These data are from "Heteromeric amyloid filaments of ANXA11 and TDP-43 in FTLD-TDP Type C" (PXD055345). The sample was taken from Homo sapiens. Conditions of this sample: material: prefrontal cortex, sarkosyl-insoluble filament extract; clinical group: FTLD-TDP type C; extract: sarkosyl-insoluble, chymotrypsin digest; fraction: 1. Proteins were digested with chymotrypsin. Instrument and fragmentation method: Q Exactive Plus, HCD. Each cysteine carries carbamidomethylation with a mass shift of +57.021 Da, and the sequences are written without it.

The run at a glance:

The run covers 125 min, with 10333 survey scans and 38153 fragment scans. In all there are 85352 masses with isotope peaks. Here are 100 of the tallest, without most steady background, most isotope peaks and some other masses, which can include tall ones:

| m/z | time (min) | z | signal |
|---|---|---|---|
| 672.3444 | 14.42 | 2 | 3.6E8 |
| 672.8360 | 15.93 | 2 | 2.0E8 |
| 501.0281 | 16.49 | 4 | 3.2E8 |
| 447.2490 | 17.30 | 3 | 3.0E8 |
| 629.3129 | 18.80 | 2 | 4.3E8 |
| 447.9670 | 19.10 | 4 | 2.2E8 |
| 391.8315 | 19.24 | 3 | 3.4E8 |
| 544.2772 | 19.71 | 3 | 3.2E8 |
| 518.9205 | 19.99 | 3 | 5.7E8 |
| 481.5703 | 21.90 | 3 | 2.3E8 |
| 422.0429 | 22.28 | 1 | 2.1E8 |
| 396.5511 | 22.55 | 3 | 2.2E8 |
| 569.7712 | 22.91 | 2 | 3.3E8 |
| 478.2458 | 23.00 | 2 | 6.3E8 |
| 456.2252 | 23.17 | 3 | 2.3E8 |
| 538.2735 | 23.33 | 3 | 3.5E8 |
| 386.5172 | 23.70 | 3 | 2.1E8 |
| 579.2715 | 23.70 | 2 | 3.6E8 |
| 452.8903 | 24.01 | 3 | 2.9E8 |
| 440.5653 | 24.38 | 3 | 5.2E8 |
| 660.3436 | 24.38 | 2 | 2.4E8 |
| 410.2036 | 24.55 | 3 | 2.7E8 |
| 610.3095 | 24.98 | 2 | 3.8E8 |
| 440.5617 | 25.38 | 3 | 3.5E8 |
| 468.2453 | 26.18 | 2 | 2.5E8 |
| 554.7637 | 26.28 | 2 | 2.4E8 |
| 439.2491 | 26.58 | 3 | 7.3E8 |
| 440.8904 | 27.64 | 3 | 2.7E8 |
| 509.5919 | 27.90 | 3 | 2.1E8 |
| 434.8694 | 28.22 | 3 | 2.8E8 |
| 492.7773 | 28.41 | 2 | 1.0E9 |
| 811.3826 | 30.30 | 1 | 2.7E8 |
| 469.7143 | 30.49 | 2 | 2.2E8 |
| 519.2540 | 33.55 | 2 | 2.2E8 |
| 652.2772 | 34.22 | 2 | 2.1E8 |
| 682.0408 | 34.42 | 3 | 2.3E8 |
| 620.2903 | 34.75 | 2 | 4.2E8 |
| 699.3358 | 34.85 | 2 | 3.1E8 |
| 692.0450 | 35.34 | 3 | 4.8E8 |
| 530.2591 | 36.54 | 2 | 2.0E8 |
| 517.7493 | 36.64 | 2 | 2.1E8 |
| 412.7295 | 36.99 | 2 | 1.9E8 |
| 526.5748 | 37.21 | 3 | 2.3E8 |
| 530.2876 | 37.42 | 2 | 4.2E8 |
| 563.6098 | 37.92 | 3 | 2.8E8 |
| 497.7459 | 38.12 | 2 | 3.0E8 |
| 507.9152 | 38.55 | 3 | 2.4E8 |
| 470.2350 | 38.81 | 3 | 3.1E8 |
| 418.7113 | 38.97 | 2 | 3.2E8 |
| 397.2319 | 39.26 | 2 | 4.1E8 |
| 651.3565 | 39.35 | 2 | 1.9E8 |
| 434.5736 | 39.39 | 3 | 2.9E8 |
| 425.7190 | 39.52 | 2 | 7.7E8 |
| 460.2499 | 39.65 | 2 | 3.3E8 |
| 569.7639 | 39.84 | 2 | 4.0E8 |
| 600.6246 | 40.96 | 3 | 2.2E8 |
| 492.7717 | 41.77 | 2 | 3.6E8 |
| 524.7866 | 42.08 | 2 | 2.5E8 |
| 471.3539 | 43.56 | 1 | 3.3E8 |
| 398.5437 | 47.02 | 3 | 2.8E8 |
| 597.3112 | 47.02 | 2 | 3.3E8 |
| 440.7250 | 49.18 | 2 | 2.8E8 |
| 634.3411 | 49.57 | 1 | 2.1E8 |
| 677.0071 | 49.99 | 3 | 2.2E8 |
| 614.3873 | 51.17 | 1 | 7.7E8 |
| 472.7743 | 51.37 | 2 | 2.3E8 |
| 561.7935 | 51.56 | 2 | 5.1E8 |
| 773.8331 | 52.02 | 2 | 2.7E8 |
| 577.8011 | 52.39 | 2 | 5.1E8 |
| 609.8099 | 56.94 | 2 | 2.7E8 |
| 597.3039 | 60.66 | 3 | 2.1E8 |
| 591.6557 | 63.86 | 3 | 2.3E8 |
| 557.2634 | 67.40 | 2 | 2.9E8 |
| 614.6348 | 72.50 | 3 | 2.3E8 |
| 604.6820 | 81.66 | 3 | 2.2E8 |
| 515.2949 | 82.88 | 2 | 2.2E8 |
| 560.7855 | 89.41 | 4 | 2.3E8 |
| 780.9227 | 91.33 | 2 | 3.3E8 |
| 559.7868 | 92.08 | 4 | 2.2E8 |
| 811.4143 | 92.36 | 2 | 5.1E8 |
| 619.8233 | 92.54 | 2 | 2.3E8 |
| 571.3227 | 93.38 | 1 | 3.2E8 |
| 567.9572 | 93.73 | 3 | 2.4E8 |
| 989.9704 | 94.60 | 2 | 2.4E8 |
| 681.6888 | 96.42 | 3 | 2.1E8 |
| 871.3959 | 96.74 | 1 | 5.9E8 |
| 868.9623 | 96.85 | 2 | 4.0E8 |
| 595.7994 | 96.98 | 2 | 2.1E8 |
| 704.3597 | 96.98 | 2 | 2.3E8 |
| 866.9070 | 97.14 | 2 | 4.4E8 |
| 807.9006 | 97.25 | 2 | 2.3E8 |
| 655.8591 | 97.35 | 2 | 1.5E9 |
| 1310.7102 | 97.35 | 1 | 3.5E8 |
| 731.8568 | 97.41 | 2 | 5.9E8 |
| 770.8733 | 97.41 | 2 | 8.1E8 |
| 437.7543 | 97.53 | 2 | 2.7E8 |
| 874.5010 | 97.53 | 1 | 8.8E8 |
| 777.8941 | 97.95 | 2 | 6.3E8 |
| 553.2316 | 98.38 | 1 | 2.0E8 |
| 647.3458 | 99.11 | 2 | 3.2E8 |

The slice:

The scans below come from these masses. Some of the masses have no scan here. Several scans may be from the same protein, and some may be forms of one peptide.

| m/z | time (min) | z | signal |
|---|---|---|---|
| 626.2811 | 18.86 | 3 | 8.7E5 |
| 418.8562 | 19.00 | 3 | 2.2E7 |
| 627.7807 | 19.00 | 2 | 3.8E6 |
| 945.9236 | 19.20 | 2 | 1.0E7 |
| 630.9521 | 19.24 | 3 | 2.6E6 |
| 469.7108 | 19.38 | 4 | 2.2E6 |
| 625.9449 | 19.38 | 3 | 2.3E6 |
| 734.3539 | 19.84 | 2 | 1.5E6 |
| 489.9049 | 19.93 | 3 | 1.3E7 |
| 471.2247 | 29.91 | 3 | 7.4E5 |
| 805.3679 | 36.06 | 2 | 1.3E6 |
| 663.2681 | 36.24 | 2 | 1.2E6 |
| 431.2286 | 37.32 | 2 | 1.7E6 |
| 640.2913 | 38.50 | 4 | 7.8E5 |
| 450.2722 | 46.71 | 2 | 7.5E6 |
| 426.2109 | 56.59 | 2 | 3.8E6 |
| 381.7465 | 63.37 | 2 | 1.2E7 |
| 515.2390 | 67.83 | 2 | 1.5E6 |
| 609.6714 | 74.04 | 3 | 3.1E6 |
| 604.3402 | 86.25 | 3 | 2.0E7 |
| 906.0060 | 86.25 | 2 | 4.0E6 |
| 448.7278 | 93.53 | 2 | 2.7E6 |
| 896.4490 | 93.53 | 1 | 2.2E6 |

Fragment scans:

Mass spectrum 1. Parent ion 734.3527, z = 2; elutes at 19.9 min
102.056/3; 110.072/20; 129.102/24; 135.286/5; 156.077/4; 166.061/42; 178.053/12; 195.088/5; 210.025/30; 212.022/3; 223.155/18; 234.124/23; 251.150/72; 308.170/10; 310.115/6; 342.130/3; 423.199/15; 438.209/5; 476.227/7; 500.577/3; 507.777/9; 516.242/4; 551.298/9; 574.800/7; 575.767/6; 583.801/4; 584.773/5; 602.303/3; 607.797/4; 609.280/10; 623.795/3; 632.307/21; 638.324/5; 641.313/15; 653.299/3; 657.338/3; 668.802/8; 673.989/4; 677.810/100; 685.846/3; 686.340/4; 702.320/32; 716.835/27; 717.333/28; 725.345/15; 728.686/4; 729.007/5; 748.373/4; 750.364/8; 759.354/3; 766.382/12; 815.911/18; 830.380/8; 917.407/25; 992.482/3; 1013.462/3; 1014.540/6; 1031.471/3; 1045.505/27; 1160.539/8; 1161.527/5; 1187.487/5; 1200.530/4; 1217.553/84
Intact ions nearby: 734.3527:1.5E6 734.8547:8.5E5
Interpreted peaks: 476.227: y3; 702.320: y5; 830.380: y6; 917.407: y7; 1045.505: y8; 1160.539: y9; 1217.553: y10; 609.280: y10++; 677.810: y11++; 251.150: b2; 308.170: b3; 423.199: b4; 551.298: b5; 638.324: b6; 766.382: b7; 992.482: b9; 574.800: b10++; 632.307: b11++; 1200.530: y10-NH3; 668.802: y11-H2O++; 748.373: b7-H2O; 623.795: b11-NH3++; 223.155: a2; 725.345: precursor-H2O++; 195.088: int. HG; 310.115: int. HGD; 438.209: int. HGDK; 102.056: imm. E; 110.072: imm. H
Top hit: IHGDKSQPERDW (confidence 99%)

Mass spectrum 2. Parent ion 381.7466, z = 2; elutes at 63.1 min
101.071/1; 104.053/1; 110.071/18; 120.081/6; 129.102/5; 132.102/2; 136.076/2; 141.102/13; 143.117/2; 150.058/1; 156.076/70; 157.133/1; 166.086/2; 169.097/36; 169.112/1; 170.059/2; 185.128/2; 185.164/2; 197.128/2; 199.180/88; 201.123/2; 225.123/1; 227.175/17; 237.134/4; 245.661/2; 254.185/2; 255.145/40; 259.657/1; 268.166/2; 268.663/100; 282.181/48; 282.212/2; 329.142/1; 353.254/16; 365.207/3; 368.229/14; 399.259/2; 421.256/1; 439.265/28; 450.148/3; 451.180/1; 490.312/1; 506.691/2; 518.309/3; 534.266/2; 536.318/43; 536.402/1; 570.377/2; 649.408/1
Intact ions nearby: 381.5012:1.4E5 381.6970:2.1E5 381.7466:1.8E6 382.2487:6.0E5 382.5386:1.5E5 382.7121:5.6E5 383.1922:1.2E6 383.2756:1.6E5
Interpreted peaks: 156.076: y1; 255.145: y2; 368.229: y3; 439.265: y4; 536.318: y5; 268.663: y5++; 649.408: y6; 227.175: b2; 237.134: y2-H2O; 421.256: y4-H2O; 199.180: a2; 141.102: int. PA-CO; 157.133: int. AI-CO; 169.097: int. PA; 185.128: int. AI; 282.181: int. LPA; 110.071: imm. H
Top hit: LLPAIVH (confidence 95%) or IIPAIVH (confidence 5%)

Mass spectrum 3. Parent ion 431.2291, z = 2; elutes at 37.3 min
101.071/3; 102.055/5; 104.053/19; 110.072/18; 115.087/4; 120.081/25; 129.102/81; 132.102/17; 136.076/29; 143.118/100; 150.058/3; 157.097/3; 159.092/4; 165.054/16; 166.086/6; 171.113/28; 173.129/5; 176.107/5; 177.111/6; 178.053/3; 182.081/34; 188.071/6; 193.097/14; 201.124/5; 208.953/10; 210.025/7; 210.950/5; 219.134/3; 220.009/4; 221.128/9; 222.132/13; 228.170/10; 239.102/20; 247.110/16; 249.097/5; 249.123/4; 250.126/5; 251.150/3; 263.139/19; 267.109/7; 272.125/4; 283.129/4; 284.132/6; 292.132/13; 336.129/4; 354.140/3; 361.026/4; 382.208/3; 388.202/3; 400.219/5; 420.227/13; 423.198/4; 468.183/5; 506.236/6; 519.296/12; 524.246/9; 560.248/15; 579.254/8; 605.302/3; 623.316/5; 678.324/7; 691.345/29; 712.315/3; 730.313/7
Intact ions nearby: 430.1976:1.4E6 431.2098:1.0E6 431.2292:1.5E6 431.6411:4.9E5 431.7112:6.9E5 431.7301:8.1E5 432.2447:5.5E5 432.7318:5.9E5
Interpreted peaks: 132.102: y1; 292.132: y2; 420.227: y3; 519.296: y4; 691.345: y6; 171.113: b2; 143.118: a2; 272.125: int. VGD; 388.202: int. VKC; 400.219: int. GDVK
Top hit: AVGDVKCL (confidence 90%)

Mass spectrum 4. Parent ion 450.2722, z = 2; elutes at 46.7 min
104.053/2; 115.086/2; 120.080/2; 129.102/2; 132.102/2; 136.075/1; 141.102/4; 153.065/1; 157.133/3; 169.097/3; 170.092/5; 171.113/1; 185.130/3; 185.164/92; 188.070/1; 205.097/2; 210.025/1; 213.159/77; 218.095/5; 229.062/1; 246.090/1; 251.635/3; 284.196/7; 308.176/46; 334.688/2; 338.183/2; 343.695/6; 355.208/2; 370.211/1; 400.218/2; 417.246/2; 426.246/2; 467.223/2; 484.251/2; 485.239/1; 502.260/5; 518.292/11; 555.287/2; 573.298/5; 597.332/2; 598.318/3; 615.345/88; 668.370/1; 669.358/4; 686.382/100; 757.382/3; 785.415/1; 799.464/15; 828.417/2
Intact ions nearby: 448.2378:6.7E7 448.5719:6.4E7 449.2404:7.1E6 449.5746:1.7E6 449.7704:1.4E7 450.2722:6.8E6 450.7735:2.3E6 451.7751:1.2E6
Interpreted peaks: 132.102: y1; 417.246: y3; 518.292: y4; 615.345: y5; 308.176: y5++; 686.382: y6; 343.695: y6++; 799.464: y7; 213.159: b2; 284.196: b3; 400.218: y3-NH3; 597.332: y5-H2O; 598.318: y5-NH3; 668.370: y6-H2O; 669.358: y6-NH3; 334.688: y6-H2O++; 185.164: a2; 141.102: int. AP-CO; 169.097: int. AP; 355.208: int. PTR; 426.246: int. APTR; 484.251: int. PTRE
Top hit: VLAPTREL as its M+1 isotope (confidence 99%)

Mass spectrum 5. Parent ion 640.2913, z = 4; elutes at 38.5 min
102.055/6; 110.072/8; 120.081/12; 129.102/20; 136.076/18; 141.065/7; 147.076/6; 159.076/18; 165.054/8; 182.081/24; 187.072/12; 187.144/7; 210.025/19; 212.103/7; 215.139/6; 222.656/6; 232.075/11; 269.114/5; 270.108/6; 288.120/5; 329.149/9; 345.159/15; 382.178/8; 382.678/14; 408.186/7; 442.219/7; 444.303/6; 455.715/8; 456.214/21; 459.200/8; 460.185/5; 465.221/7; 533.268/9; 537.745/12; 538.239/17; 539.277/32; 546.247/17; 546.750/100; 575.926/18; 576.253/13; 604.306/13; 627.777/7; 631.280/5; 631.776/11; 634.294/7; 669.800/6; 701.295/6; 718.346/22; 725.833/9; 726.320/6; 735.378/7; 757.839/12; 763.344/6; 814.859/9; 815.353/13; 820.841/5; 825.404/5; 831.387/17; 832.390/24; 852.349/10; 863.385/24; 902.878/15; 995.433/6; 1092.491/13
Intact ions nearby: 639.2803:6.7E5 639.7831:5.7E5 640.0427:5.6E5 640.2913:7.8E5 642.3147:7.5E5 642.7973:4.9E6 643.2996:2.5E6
Interpreted peaks: 444.303: y3; 222.656: y3++; 546.247: y8++; 627.777: y9++; 701.295: y10++; 757.839: y11++; 814.859: y12++; 863.385: y13++; 575.926: y13+++; 533.268: b5; 604.306: b6; 718.346: b7; 832.390: b8; 465.221: b9++; 831.387: y13-CH4SO++; 408.186: b8-NH3++; 763.344: int. PNLM[+15.9949]YQ; 102.055: imm. E; 136.076: imm. Y; 546.750: y8++ iso1; 815.353: y12++ iso1
Top hit: RTTSSANNPNLM[+15.9949]YQDECDRRL as its M+1 isotope (confidence 99%)

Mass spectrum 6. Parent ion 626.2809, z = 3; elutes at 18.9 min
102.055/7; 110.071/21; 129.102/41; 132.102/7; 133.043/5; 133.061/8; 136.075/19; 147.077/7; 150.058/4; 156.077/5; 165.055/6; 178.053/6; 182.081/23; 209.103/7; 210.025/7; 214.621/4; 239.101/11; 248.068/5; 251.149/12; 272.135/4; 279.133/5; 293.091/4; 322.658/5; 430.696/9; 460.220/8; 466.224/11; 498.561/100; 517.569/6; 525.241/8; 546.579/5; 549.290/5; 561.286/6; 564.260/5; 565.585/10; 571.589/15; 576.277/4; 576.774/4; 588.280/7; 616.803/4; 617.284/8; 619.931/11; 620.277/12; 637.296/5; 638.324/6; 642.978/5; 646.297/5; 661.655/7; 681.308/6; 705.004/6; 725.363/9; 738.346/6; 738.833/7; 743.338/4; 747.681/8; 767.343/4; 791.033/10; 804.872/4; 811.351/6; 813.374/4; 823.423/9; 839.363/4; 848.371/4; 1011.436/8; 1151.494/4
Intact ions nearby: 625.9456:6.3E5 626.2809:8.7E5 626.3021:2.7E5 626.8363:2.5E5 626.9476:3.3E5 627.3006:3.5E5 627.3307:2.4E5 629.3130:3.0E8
Interpreted peaks: 182.081: y1; 239.101: y2; 272.135: b2; 214.621: b3++; 322.658: b5++; 430.696: b7++; 564.260: b10-NH3++; 681.308: b12-NH3++; 767.343: b14-NH3++; 839.363: b16-NH3++; 102.055: imm. E; 136.075: imm. Y
Top hit: RDRSETDRAGYAN[+0.9840]GSGY as its M+1 isotope (confidence 75%)

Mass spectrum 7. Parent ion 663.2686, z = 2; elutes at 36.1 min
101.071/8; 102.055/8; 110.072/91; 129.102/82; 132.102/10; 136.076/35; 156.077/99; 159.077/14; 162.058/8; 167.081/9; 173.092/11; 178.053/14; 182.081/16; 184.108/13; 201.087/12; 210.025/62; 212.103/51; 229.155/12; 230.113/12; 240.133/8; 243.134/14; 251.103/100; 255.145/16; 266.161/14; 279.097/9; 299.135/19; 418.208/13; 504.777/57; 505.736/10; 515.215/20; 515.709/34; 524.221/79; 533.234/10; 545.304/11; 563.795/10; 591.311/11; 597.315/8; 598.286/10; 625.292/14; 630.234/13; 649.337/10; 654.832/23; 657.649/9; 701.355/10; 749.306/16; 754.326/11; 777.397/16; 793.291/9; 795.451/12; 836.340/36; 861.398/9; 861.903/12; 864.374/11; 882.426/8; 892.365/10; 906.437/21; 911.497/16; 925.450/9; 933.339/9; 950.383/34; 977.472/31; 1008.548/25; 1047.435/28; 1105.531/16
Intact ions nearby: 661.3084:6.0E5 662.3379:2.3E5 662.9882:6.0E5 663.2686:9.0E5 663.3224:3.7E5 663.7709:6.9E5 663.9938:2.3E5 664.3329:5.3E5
Interpreted peaks: 156.077: y1; 255.145: y2; 418.208: y3; 533.234: y4; 749.306: y6; 836.340: y7; 950.383: y8; 1047.435: y9; 524.221: y9++; 279.097: b2; 793.291: b7; 515.709: y9-NH3++; 251.103: a2; 184.108: int. PN-CO; 212.103: int. PN; 299.135: int. PNS; 630.234: int. PNSSED; 102.055: imm. E; 110.072: imm. H; 136.076: imm. Y
Top hit: DYPNSSEDYVH (confidence 99%)

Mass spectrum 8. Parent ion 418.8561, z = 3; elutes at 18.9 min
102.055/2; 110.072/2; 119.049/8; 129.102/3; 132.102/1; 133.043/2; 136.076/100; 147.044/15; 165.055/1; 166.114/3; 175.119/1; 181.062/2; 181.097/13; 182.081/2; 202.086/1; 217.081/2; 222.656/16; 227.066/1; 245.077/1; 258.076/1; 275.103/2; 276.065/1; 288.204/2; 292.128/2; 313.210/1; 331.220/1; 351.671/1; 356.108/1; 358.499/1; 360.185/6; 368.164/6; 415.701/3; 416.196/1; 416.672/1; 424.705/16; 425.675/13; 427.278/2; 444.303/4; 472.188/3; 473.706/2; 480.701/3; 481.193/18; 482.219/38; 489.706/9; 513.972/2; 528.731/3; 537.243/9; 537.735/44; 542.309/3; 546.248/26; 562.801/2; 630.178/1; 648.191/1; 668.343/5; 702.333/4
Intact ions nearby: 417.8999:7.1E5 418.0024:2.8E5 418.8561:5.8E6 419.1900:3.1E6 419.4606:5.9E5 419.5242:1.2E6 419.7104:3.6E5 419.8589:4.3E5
Interpreted peaks: 132.102: y1; 288.204: y2; 444.303: y3; 222.656: y3++; 360.185: y5++; 424.705: y6++; 482.219: y7++; 546.248: y8++; 292.128: b2; 427.278: y3-NH3; 542.309: y4-NH3; 702.333: y5-NH3; 351.671: y5-NH3++; 415.701: y6-H2O++; 416.196: y6-NH3++; 473.706: y7-NH3++; 537.243: y8-H2O++; 537.735: y8-NH3++; 275.103: b2-NH3; 217.081: int. DE-CO; 227.066: int. DE-H2O; 245.077: int. DE; 276.065: int. CD; 313.210: int. RR; 102.055: imm. E; 133.043: imm. C(cam); 136.076: imm. Y
Top hit: YQDECDRRL (confidence 99%)

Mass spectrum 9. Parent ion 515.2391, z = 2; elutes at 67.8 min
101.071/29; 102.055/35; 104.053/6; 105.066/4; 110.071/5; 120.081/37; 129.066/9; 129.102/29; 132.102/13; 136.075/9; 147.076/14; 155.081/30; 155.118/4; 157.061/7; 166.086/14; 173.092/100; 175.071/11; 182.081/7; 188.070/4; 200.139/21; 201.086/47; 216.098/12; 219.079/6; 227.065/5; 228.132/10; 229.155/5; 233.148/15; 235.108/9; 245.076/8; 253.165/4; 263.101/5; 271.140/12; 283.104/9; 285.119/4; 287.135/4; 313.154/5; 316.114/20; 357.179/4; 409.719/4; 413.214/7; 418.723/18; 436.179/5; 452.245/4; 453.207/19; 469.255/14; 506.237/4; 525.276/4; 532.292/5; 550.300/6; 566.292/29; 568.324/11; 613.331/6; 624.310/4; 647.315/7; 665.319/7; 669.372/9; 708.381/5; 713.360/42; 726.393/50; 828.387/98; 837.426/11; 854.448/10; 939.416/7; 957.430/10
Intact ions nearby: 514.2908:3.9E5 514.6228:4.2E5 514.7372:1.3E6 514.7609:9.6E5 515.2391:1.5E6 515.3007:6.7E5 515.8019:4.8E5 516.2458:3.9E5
Interpreted peaks: 182.081: y1; 453.207: y3; 566.292: y4; 713.360: y5; 828.387: y6; 957.430: y7; 201.086: b2; 316.114: b3; 436.179: y3-NH3; 939.416: y7-H2O; 173.092: a2; 227.065: int. ED-H2O; 235.108: int. DF-CO; 245.076: int. ED; 263.101: int. DF; 102.055: imm. E; 120.081: imm. F; 136.075: imm. Y
Top hit: AEDFLRDY as its M+1 isotope (confidence 99%)

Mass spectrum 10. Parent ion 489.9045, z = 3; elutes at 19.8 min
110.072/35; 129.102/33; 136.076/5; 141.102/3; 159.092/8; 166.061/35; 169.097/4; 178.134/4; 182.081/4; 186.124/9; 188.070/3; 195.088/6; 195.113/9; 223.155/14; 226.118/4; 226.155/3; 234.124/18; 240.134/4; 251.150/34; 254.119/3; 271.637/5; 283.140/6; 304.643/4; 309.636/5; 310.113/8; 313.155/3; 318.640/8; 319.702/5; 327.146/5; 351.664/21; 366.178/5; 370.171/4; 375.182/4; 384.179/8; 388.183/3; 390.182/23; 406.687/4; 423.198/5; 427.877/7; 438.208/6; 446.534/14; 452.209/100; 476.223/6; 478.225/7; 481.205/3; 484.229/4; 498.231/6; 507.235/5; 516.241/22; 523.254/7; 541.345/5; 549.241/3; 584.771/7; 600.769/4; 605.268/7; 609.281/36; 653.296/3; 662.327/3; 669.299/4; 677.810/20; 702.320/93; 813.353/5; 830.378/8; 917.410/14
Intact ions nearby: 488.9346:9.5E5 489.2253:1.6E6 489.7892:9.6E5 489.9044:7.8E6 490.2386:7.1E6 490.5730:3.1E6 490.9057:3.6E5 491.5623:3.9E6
Same neutral mass as scan 1, at another charge and at about the same time. Shared peaks include scan 1's b2, b4, y3, y5, y6, y7, y10++ and y11++.
Interpreted peaks: 476.223: y3; 605.268: y4; 702.320: y5; 351.664: y5++; 830.378: y6; 917.410: y7; 523.254: y8++; 609.281: y10++; 677.810: y11++; 452.209: y11+++; 251.150: b2; 423.198: b4; 813.353: y6-NH3; 406.687: y6-H2O++; 600.769: y10-NH3++; 669.299: y11-NH3++; 375.182: b7-NH3++; 223.155: a2; 484.229: precursor-NH3+++; 195.088: int. HG; 226.118: int. QP; 310.113: int. HGD; 388.183: int. GDKS; 438.208: int. HGDK; 498.231: int. PERD; 110.072: imm. H; 159.092: imm. W
Top hit: IHGDKSQPERDW (confidence 99%)

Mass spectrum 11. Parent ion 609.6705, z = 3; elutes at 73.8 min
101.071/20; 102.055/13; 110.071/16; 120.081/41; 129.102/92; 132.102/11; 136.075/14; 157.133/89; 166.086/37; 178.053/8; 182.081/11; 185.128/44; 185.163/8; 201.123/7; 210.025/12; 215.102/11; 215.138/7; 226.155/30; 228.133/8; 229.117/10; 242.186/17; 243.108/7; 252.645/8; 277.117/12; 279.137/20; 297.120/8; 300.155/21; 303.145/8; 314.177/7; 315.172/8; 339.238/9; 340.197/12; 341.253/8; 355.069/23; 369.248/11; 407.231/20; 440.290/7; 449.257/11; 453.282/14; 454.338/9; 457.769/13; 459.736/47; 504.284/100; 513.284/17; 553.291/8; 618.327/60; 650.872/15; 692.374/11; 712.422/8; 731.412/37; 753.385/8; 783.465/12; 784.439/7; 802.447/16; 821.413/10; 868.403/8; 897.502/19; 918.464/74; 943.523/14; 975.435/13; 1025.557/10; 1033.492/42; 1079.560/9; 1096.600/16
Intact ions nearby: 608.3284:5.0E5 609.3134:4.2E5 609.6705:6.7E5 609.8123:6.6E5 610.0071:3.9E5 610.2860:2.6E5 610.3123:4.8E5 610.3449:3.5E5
Interpreted peaks: 279.137: y2; 407.231: y3; 504.284: y4; 252.645: y4++; 618.327: y5; 731.412: y6; 802.447: y7; 242.186: b2; 341.253: b3; 454.338: b4; 712.422: b6; 783.465: b7; 897.502: b8; 449.257: b8++; 1025.557: b9; 513.284: b9++; 1096.600: b10; 215.138: y2-CH4SO; 339.238: int. PKL; 340.197: int. NPK; 453.282: int. INPK; 101.071: imm. Q; 102.055: imm. E
Top hit: IKVLEEANQAINPKLM[+15.9949] (confidence 99%)

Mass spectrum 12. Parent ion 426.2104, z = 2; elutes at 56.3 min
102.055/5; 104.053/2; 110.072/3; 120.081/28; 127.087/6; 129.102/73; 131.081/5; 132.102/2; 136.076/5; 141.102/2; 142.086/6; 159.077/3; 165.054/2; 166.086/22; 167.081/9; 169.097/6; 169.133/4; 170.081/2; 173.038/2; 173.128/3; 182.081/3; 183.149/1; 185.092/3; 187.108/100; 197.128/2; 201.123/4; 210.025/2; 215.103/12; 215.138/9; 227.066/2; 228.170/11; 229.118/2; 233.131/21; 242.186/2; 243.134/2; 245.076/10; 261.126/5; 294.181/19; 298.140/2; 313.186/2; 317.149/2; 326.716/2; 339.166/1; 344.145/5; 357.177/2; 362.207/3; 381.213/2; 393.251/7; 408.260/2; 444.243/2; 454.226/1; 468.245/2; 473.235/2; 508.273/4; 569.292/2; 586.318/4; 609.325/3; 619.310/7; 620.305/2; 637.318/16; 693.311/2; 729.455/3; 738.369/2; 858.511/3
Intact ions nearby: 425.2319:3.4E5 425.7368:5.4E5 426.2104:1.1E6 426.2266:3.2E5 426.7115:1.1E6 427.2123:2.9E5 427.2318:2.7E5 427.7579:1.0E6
Interpreted peaks: 166.086: y1; 294.181: y2; 393.251: y3; 508.273: y4; 637.318: y5; 215.103: b2; 344.145: b3; 619.310: y5-H2O; 187.108: a2; 201.123: int. VE-CO; 227.066: int. ED-H2O; 228.170: int. VK; 229.118: int. VE; 245.076: int. ED; 102.055: imm. E; 120.081: imm. F
Top hit: DVEDVKF (confidence 99%)

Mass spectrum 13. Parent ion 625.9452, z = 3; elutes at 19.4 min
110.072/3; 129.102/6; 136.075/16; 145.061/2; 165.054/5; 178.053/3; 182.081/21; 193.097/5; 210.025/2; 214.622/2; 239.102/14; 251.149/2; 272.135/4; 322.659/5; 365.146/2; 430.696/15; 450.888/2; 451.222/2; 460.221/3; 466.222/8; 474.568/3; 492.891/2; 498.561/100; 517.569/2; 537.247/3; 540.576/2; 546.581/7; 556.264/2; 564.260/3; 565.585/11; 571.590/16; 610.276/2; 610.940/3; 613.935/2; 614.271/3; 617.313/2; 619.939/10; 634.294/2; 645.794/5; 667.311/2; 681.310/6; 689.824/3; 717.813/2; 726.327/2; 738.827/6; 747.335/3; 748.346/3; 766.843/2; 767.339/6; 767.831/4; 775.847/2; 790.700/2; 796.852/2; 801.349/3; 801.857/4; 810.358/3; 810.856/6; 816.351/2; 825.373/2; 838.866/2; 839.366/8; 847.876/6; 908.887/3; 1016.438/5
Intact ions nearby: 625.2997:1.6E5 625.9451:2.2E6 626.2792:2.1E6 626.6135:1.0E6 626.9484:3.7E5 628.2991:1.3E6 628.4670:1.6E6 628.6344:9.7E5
Interpreted peaks: 182.081: y1; 239.102: y2; 1016.438: y10; 272.135: b2; 214.622: b3++; 322.659: b5++; 430.696: b7++; 689.824: b12++; 747.335: b13++; 775.847: b14++; 847.876: b16++; 365.146: y4-H2O; 564.260: b10-NH3++; 645.794: b11-NH3++; 681.310: b12-NH3++; 738.827: b13-NH3++; 766.843: b14-H2O++; 767.339: b14-NH3++; 810.358: b15-H2O++; 810.856: b15-NH3++; 838.866: b16-H2O++; 839.366: b16-NH3++; 619.939: precursor-H2O+++; 136.075: imm. Y
Top hit: RDRSETDRAGYAN[+0.9840]GSGY (confidence 98%)

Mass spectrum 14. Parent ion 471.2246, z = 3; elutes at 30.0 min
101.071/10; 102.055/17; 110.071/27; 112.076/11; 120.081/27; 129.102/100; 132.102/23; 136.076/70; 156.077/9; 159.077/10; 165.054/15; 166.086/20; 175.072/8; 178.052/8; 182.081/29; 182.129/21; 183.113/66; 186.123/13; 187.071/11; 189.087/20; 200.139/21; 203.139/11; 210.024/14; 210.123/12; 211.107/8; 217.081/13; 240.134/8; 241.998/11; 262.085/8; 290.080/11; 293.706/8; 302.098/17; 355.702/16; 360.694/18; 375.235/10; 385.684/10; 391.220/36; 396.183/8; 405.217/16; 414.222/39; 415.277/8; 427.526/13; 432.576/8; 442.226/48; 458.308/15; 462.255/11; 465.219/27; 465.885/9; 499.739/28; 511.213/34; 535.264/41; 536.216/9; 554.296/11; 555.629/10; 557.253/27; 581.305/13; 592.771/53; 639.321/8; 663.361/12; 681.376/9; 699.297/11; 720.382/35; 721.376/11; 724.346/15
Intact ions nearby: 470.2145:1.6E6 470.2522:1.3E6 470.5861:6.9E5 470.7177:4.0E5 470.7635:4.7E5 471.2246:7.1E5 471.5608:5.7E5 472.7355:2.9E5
Interpreted peaks: 132.102: y1; 375.235: y3; 535.264: y4; 663.361: y5; 720.382: y6; 360.694: y6++; 442.226: y7++; 499.739: y8++; 557.253: y9++; 592.771: y10++; 210.123: b2-H2O; 211.107: b2-NH3; 396.183: b4-H2O; 511.213: b5-H2O; 101.071: a1; 200.139: a2; 465.219: precursor-H2O+++; 302.098: int. ADD; 136.076: imm. Y
Top hit: QVADDYGKCSRL (confidence 99%)

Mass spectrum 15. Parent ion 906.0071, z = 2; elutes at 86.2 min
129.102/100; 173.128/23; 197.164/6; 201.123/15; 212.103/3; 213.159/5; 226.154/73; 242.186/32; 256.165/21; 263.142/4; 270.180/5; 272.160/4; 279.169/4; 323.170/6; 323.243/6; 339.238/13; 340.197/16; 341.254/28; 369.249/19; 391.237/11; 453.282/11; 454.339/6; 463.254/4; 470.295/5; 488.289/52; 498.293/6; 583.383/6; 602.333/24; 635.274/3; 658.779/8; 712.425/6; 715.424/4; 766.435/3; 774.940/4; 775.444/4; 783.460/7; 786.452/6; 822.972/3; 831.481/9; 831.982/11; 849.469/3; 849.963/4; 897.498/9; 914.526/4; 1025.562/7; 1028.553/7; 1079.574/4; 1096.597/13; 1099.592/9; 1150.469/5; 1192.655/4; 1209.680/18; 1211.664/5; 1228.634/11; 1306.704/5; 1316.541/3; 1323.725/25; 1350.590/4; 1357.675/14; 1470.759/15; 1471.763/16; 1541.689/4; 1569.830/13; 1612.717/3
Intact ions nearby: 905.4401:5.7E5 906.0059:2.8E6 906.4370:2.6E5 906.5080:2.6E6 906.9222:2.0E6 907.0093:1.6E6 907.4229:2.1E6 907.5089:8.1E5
Relative to scan 11, the neutral mass is about 15.99 Da lighter. Shared peaks include scan 11's b2, b3, b4, b6, b7, b8, b9 and b10. Shifted by that mass: that scan's y2 to 263.142, y3 to 391.237, y4 to 488.289, y5 to 602.333, y7 to 786.452.
Interpreted peaks: 263.142: y2; 391.237: y3; 488.289: y4; 602.333: y5; 786.452: y7; 1028.553: y9; 1099.592: y10; 1228.634: y11; 1357.675: y12; 1470.759: y13; 1569.830: y14; 849.469: y15++; 242.186: b2; 341.254: b3; 454.339: b4; 583.383: b5; 712.425: b6; 783.460: b7; 897.498: b8; 1025.562: b9; 1096.597: b10; 1209.680: b11; 1323.725: b12; 774.940: b14++; 831.481: b15++; 323.243: b3-H2O; 766.435: b7-NH3; 1079.574: b10-NH3; 1192.655: b11-NH3; 1306.704: b12-NH3; 822.972: b15-NH3++; 212.103: int. NP; 213.159: int. VL; 226.154: int. PK; 339.238: int. PKL; 340.197: int. NPK; 453.282: int. INPK; 470.295: int. KVLE; 775.444: b14++ iso1; 831.982: b15++ iso1; 1471.763: y13 iso1
Top hit: IKVLEEANQAINPKLM (confidence 99%)

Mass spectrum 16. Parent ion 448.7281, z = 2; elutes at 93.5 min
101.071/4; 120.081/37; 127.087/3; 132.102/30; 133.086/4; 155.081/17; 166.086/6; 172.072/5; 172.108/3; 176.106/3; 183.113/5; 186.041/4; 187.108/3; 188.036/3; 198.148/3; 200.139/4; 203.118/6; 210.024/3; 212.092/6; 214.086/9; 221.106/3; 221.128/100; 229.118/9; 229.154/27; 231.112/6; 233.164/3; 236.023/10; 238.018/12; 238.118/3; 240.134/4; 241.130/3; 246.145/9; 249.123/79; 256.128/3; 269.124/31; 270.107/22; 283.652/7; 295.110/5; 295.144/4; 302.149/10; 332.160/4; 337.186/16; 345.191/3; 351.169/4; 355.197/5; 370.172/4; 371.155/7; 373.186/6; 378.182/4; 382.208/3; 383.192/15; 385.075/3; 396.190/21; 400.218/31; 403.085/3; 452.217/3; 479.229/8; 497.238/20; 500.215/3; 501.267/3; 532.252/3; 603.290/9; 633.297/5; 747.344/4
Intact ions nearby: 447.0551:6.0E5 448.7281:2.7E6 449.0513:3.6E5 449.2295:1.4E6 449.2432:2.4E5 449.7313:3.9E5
Interpreted peaks: 132.102: y1; 246.145: y2; 400.218: y4; 501.267: y5; 249.123: b2; 396.190: b3; 497.238: b4; 229.118: y2-NH3; 382.208: y4-H2O; 383.192: y4-NH3; 231.112: b2-H2O; 378.182: b3-H2O; 479.229: b4-H2O; 633.297: b6-H2O; 747.344: b7-H2O; 221.128: a2; 127.087: int. PG-CO; 155.081: int. PG; 172.072: int. GN; 238.118: int. TPG-H2O; 256.128: int. TPG; 269.124: int. PGN; 295.144: int. FF; 370.172: int. TPGN; 120.081: imm. F
Top hit: TFFTPGNL (confidence 99%)

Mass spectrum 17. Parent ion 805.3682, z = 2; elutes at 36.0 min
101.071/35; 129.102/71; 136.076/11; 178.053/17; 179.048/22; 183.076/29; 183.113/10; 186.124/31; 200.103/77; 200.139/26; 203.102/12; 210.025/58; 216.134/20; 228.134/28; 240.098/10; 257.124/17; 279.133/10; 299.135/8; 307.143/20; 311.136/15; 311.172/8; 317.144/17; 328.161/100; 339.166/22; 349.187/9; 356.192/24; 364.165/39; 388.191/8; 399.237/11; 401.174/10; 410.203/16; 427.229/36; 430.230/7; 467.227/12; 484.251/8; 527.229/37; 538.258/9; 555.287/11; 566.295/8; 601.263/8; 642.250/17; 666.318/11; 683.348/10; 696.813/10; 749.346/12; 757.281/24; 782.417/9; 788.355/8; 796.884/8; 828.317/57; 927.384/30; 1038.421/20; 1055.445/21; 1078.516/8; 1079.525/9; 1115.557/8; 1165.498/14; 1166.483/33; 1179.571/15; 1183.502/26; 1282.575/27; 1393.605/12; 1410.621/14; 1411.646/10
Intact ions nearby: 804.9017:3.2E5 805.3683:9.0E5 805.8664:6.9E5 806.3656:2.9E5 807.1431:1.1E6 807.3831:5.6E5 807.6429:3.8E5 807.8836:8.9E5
Interpreted peaks: 179.048: y1; 307.143: y2; 364.165: y3; 527.229: y4; 642.250: y5; 757.281: y6; 828.317: y7; 927.384: y8; 1055.445: y9; 1183.502: y10; 1282.575: y11; 1410.621: y12; 200.103: b2; 328.161: b3; 427.229: b4; 555.287: b5; 683.348: b6; 782.417: b7; 1038.421: y9-NH3; 1165.498: y10-H2O; 1166.483: y10-NH3; 1393.605: y12-NH3; 696.813: y12-H2O++; 183.076: b2-NH3; 311.136: b3-NH3; 410.203: b4-NH3; 538.258: b5-NH3; 666.318: b6-NH3; 399.237: a4; 186.124: int. GK; 200.139: int. QV-CO; 228.134: int. QV; 257.124: int. QQ; 349.187: int. YGK; 356.192: int. QQV; 484.251: int. QQVQ; 101.071: imm. Q; 136.076: imm. Y
Top hit: AQQVQQVADDYGKC (confidence 99%)

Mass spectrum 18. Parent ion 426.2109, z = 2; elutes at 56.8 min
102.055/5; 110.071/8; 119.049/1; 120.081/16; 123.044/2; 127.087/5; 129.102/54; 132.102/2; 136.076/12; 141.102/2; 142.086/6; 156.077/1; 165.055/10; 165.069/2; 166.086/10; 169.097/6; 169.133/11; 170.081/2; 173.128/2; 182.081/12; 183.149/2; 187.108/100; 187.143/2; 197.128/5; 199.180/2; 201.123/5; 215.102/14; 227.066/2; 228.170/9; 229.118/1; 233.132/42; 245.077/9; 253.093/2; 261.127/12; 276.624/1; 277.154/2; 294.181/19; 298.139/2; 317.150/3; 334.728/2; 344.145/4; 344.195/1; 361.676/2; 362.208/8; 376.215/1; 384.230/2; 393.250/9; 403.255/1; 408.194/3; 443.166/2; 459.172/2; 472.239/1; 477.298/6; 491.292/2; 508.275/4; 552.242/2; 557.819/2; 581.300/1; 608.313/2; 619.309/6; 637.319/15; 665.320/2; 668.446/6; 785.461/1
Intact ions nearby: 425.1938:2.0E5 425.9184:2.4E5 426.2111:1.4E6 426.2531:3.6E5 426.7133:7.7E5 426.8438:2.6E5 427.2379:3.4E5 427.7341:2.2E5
The same precursor as scan 12. Recurring here: scan 12's b2, b3, y1, y2, y3, y4 and y5.
Interpreted peaks: 166.086: y1; 294.181: y2; 393.250: y3; 508.275: y4; 637.319: y5; 215.102: b2; 344.145: b3; 459.172: b4; 277.154: y2-NH3; 619.309: y5-H2O; 187.108: a2; 201.123: int. VE-CO; 227.066: int. ED-H2O; 228.170: int. VK; 229.118: int. VE; 245.077: int. ED; 472.239: int. EDVK; 102.055: imm. E; 120.081: imm. F
Top hit: DVEDVKF (confidence 99%)

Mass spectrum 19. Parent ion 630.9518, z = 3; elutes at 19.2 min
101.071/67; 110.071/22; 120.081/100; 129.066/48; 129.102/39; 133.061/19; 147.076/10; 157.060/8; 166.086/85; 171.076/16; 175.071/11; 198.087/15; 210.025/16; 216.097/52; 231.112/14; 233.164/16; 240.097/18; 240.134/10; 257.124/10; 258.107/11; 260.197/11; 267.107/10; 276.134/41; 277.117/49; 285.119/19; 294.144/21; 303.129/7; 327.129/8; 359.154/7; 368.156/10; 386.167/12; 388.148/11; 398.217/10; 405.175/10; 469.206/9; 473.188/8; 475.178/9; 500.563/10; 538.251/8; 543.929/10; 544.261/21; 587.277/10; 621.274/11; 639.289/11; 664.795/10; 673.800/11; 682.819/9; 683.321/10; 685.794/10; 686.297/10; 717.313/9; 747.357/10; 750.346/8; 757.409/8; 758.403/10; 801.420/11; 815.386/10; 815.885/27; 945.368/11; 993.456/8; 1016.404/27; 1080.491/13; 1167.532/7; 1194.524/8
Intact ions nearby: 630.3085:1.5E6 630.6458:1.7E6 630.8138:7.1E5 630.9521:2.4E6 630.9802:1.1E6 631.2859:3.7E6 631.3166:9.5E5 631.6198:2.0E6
Interpreted peaks: 166.086: y1; 294.144: y2; 129.066: b2; 216.097: b3; 303.129: b4; 993.456: b11; 1080.491: b12; 276.134: y2-H2O; 277.117: y2-NH3; 405.175: y3-NH3; 198.087: b3-H2O; 285.119: b4-H2O; 386.167: b5-H2O; 639.289: b14-H2O++; 101.071: a2; 147.076: int. SS-CO; 157.060: int. SS-H2O; 175.071: int. SS; 257.124: int. QQ; 120.081: imm. F
Top hit: GASSTTSTGRSSQSSSQQF (confidence 90%)

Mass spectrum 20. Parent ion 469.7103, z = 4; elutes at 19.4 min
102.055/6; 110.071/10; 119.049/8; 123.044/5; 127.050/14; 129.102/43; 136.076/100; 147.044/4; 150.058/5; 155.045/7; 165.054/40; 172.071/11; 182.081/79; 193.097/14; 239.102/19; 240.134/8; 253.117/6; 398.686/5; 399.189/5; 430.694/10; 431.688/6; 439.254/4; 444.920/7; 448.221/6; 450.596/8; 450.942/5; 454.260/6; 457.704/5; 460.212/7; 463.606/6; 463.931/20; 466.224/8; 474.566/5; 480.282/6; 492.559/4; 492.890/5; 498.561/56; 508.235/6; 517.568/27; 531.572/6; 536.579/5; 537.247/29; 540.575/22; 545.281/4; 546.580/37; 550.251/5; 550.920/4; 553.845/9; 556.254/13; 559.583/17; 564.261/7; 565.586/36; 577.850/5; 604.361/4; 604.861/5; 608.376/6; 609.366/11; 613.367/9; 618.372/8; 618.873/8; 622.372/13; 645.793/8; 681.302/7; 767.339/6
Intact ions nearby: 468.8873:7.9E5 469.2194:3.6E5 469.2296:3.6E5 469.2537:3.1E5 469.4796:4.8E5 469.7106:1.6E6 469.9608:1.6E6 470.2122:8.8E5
The same neutral mass as scan 13, at another charge and at about the same time. The peaks in common include scan 13's b7++, y1 and y2.
Interpreted peaks: 182.081: y1; 239.102: y2; 430.694: b7++; 498.561: b13+++; 517.568: b14+++; 546.580: b15+++; 565.586: b16+++; 564.261: b10-NH3++; 645.793: b11-NH3++; 767.339: b14-NH3++; 102.055: imm. E; 136.076: imm. Y
Top hit: RDRSETDRAGYAN[+0.9840]GSGY (confidence 75%)

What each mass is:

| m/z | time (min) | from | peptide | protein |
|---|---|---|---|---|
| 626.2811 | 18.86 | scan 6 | RDRSETDRAGYAN[+0.9840]GSGY as its M+1 isotope (uncertain) | DDX17, if the peptide is right |
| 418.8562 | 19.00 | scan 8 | YQDECDRRL | DDX17 |
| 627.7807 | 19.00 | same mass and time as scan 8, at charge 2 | YQDECDRRL | DDX17 |
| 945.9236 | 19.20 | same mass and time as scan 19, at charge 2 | GASSTTSTGRSSQSSSQQF | DDX17 |
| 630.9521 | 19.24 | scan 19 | GASSTTSTGRSSQSSSQQF | DDX17 |
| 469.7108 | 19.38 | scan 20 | RDRSETDRAGYAN[+0.9840]GSGY (uncertain) | DDX17, if the peptide is right |
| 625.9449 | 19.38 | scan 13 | RDRSETDRAGYAN[+0.9840]GSGY | DDX17 |
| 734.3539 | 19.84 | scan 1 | IHGDKSQPERDW | DDX17 |
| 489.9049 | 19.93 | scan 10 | IHGDKSQPERDW | DDX17 |
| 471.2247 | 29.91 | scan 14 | QVADDYGKCSRL | DDX17 |
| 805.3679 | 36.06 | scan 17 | AQQVQQVADDYGKC | DDX17 |
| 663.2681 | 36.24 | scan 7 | DYPNSSEDYVH | DDX17 |
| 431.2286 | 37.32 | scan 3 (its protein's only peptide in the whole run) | AVGDVKCL | PRKAR2A (rests on one peptide) |
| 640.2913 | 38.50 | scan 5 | RTTSSANNPNLM[+15.9949]YQDECDRRL as its M+1 isotope | DDX17 |
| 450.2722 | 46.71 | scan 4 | VLAPTREL as its M+1 isotope | DDX17 (or a close relative) |
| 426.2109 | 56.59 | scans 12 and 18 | DVEDVKF | DDX17 (or a close relative) |
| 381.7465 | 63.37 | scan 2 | LLPAIVH | DDX17 (or a close relative) |
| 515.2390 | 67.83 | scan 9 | AEDFLRDY as its M+1 isotope | DDX17 |
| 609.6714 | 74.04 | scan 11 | IKVLEEANQAINPKLM[+15.9949] | DDX17 |
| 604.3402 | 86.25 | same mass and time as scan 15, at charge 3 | IKVLEEANQAINPKLM | DDX17 |
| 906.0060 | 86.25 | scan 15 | IKVLEEANQAINPKLM | DDX17 |
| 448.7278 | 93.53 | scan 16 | TFFTPGNL | DDX17 |
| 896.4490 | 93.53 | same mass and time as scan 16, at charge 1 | TFFTPGNL | DDX17 |

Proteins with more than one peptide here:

- Scans 1, 2, 4, 5, 7, 8, 9, 10, 11, 12, 13, 14, 15, 16, 17, 18 and 19: 14 peptides of Probable ATP-dependent RNA helicase DDX17 (DDX17, Q92841). These scans cover residues 226-232, 249-273, 367-374, 448-459, 483-489, 494-504, 520-527, 534-549, 568-588, 603-619 and 661-679 of its 729 residues. 3 of the peptides could also come from a close relative. Scans 6 and 20 may belong here too.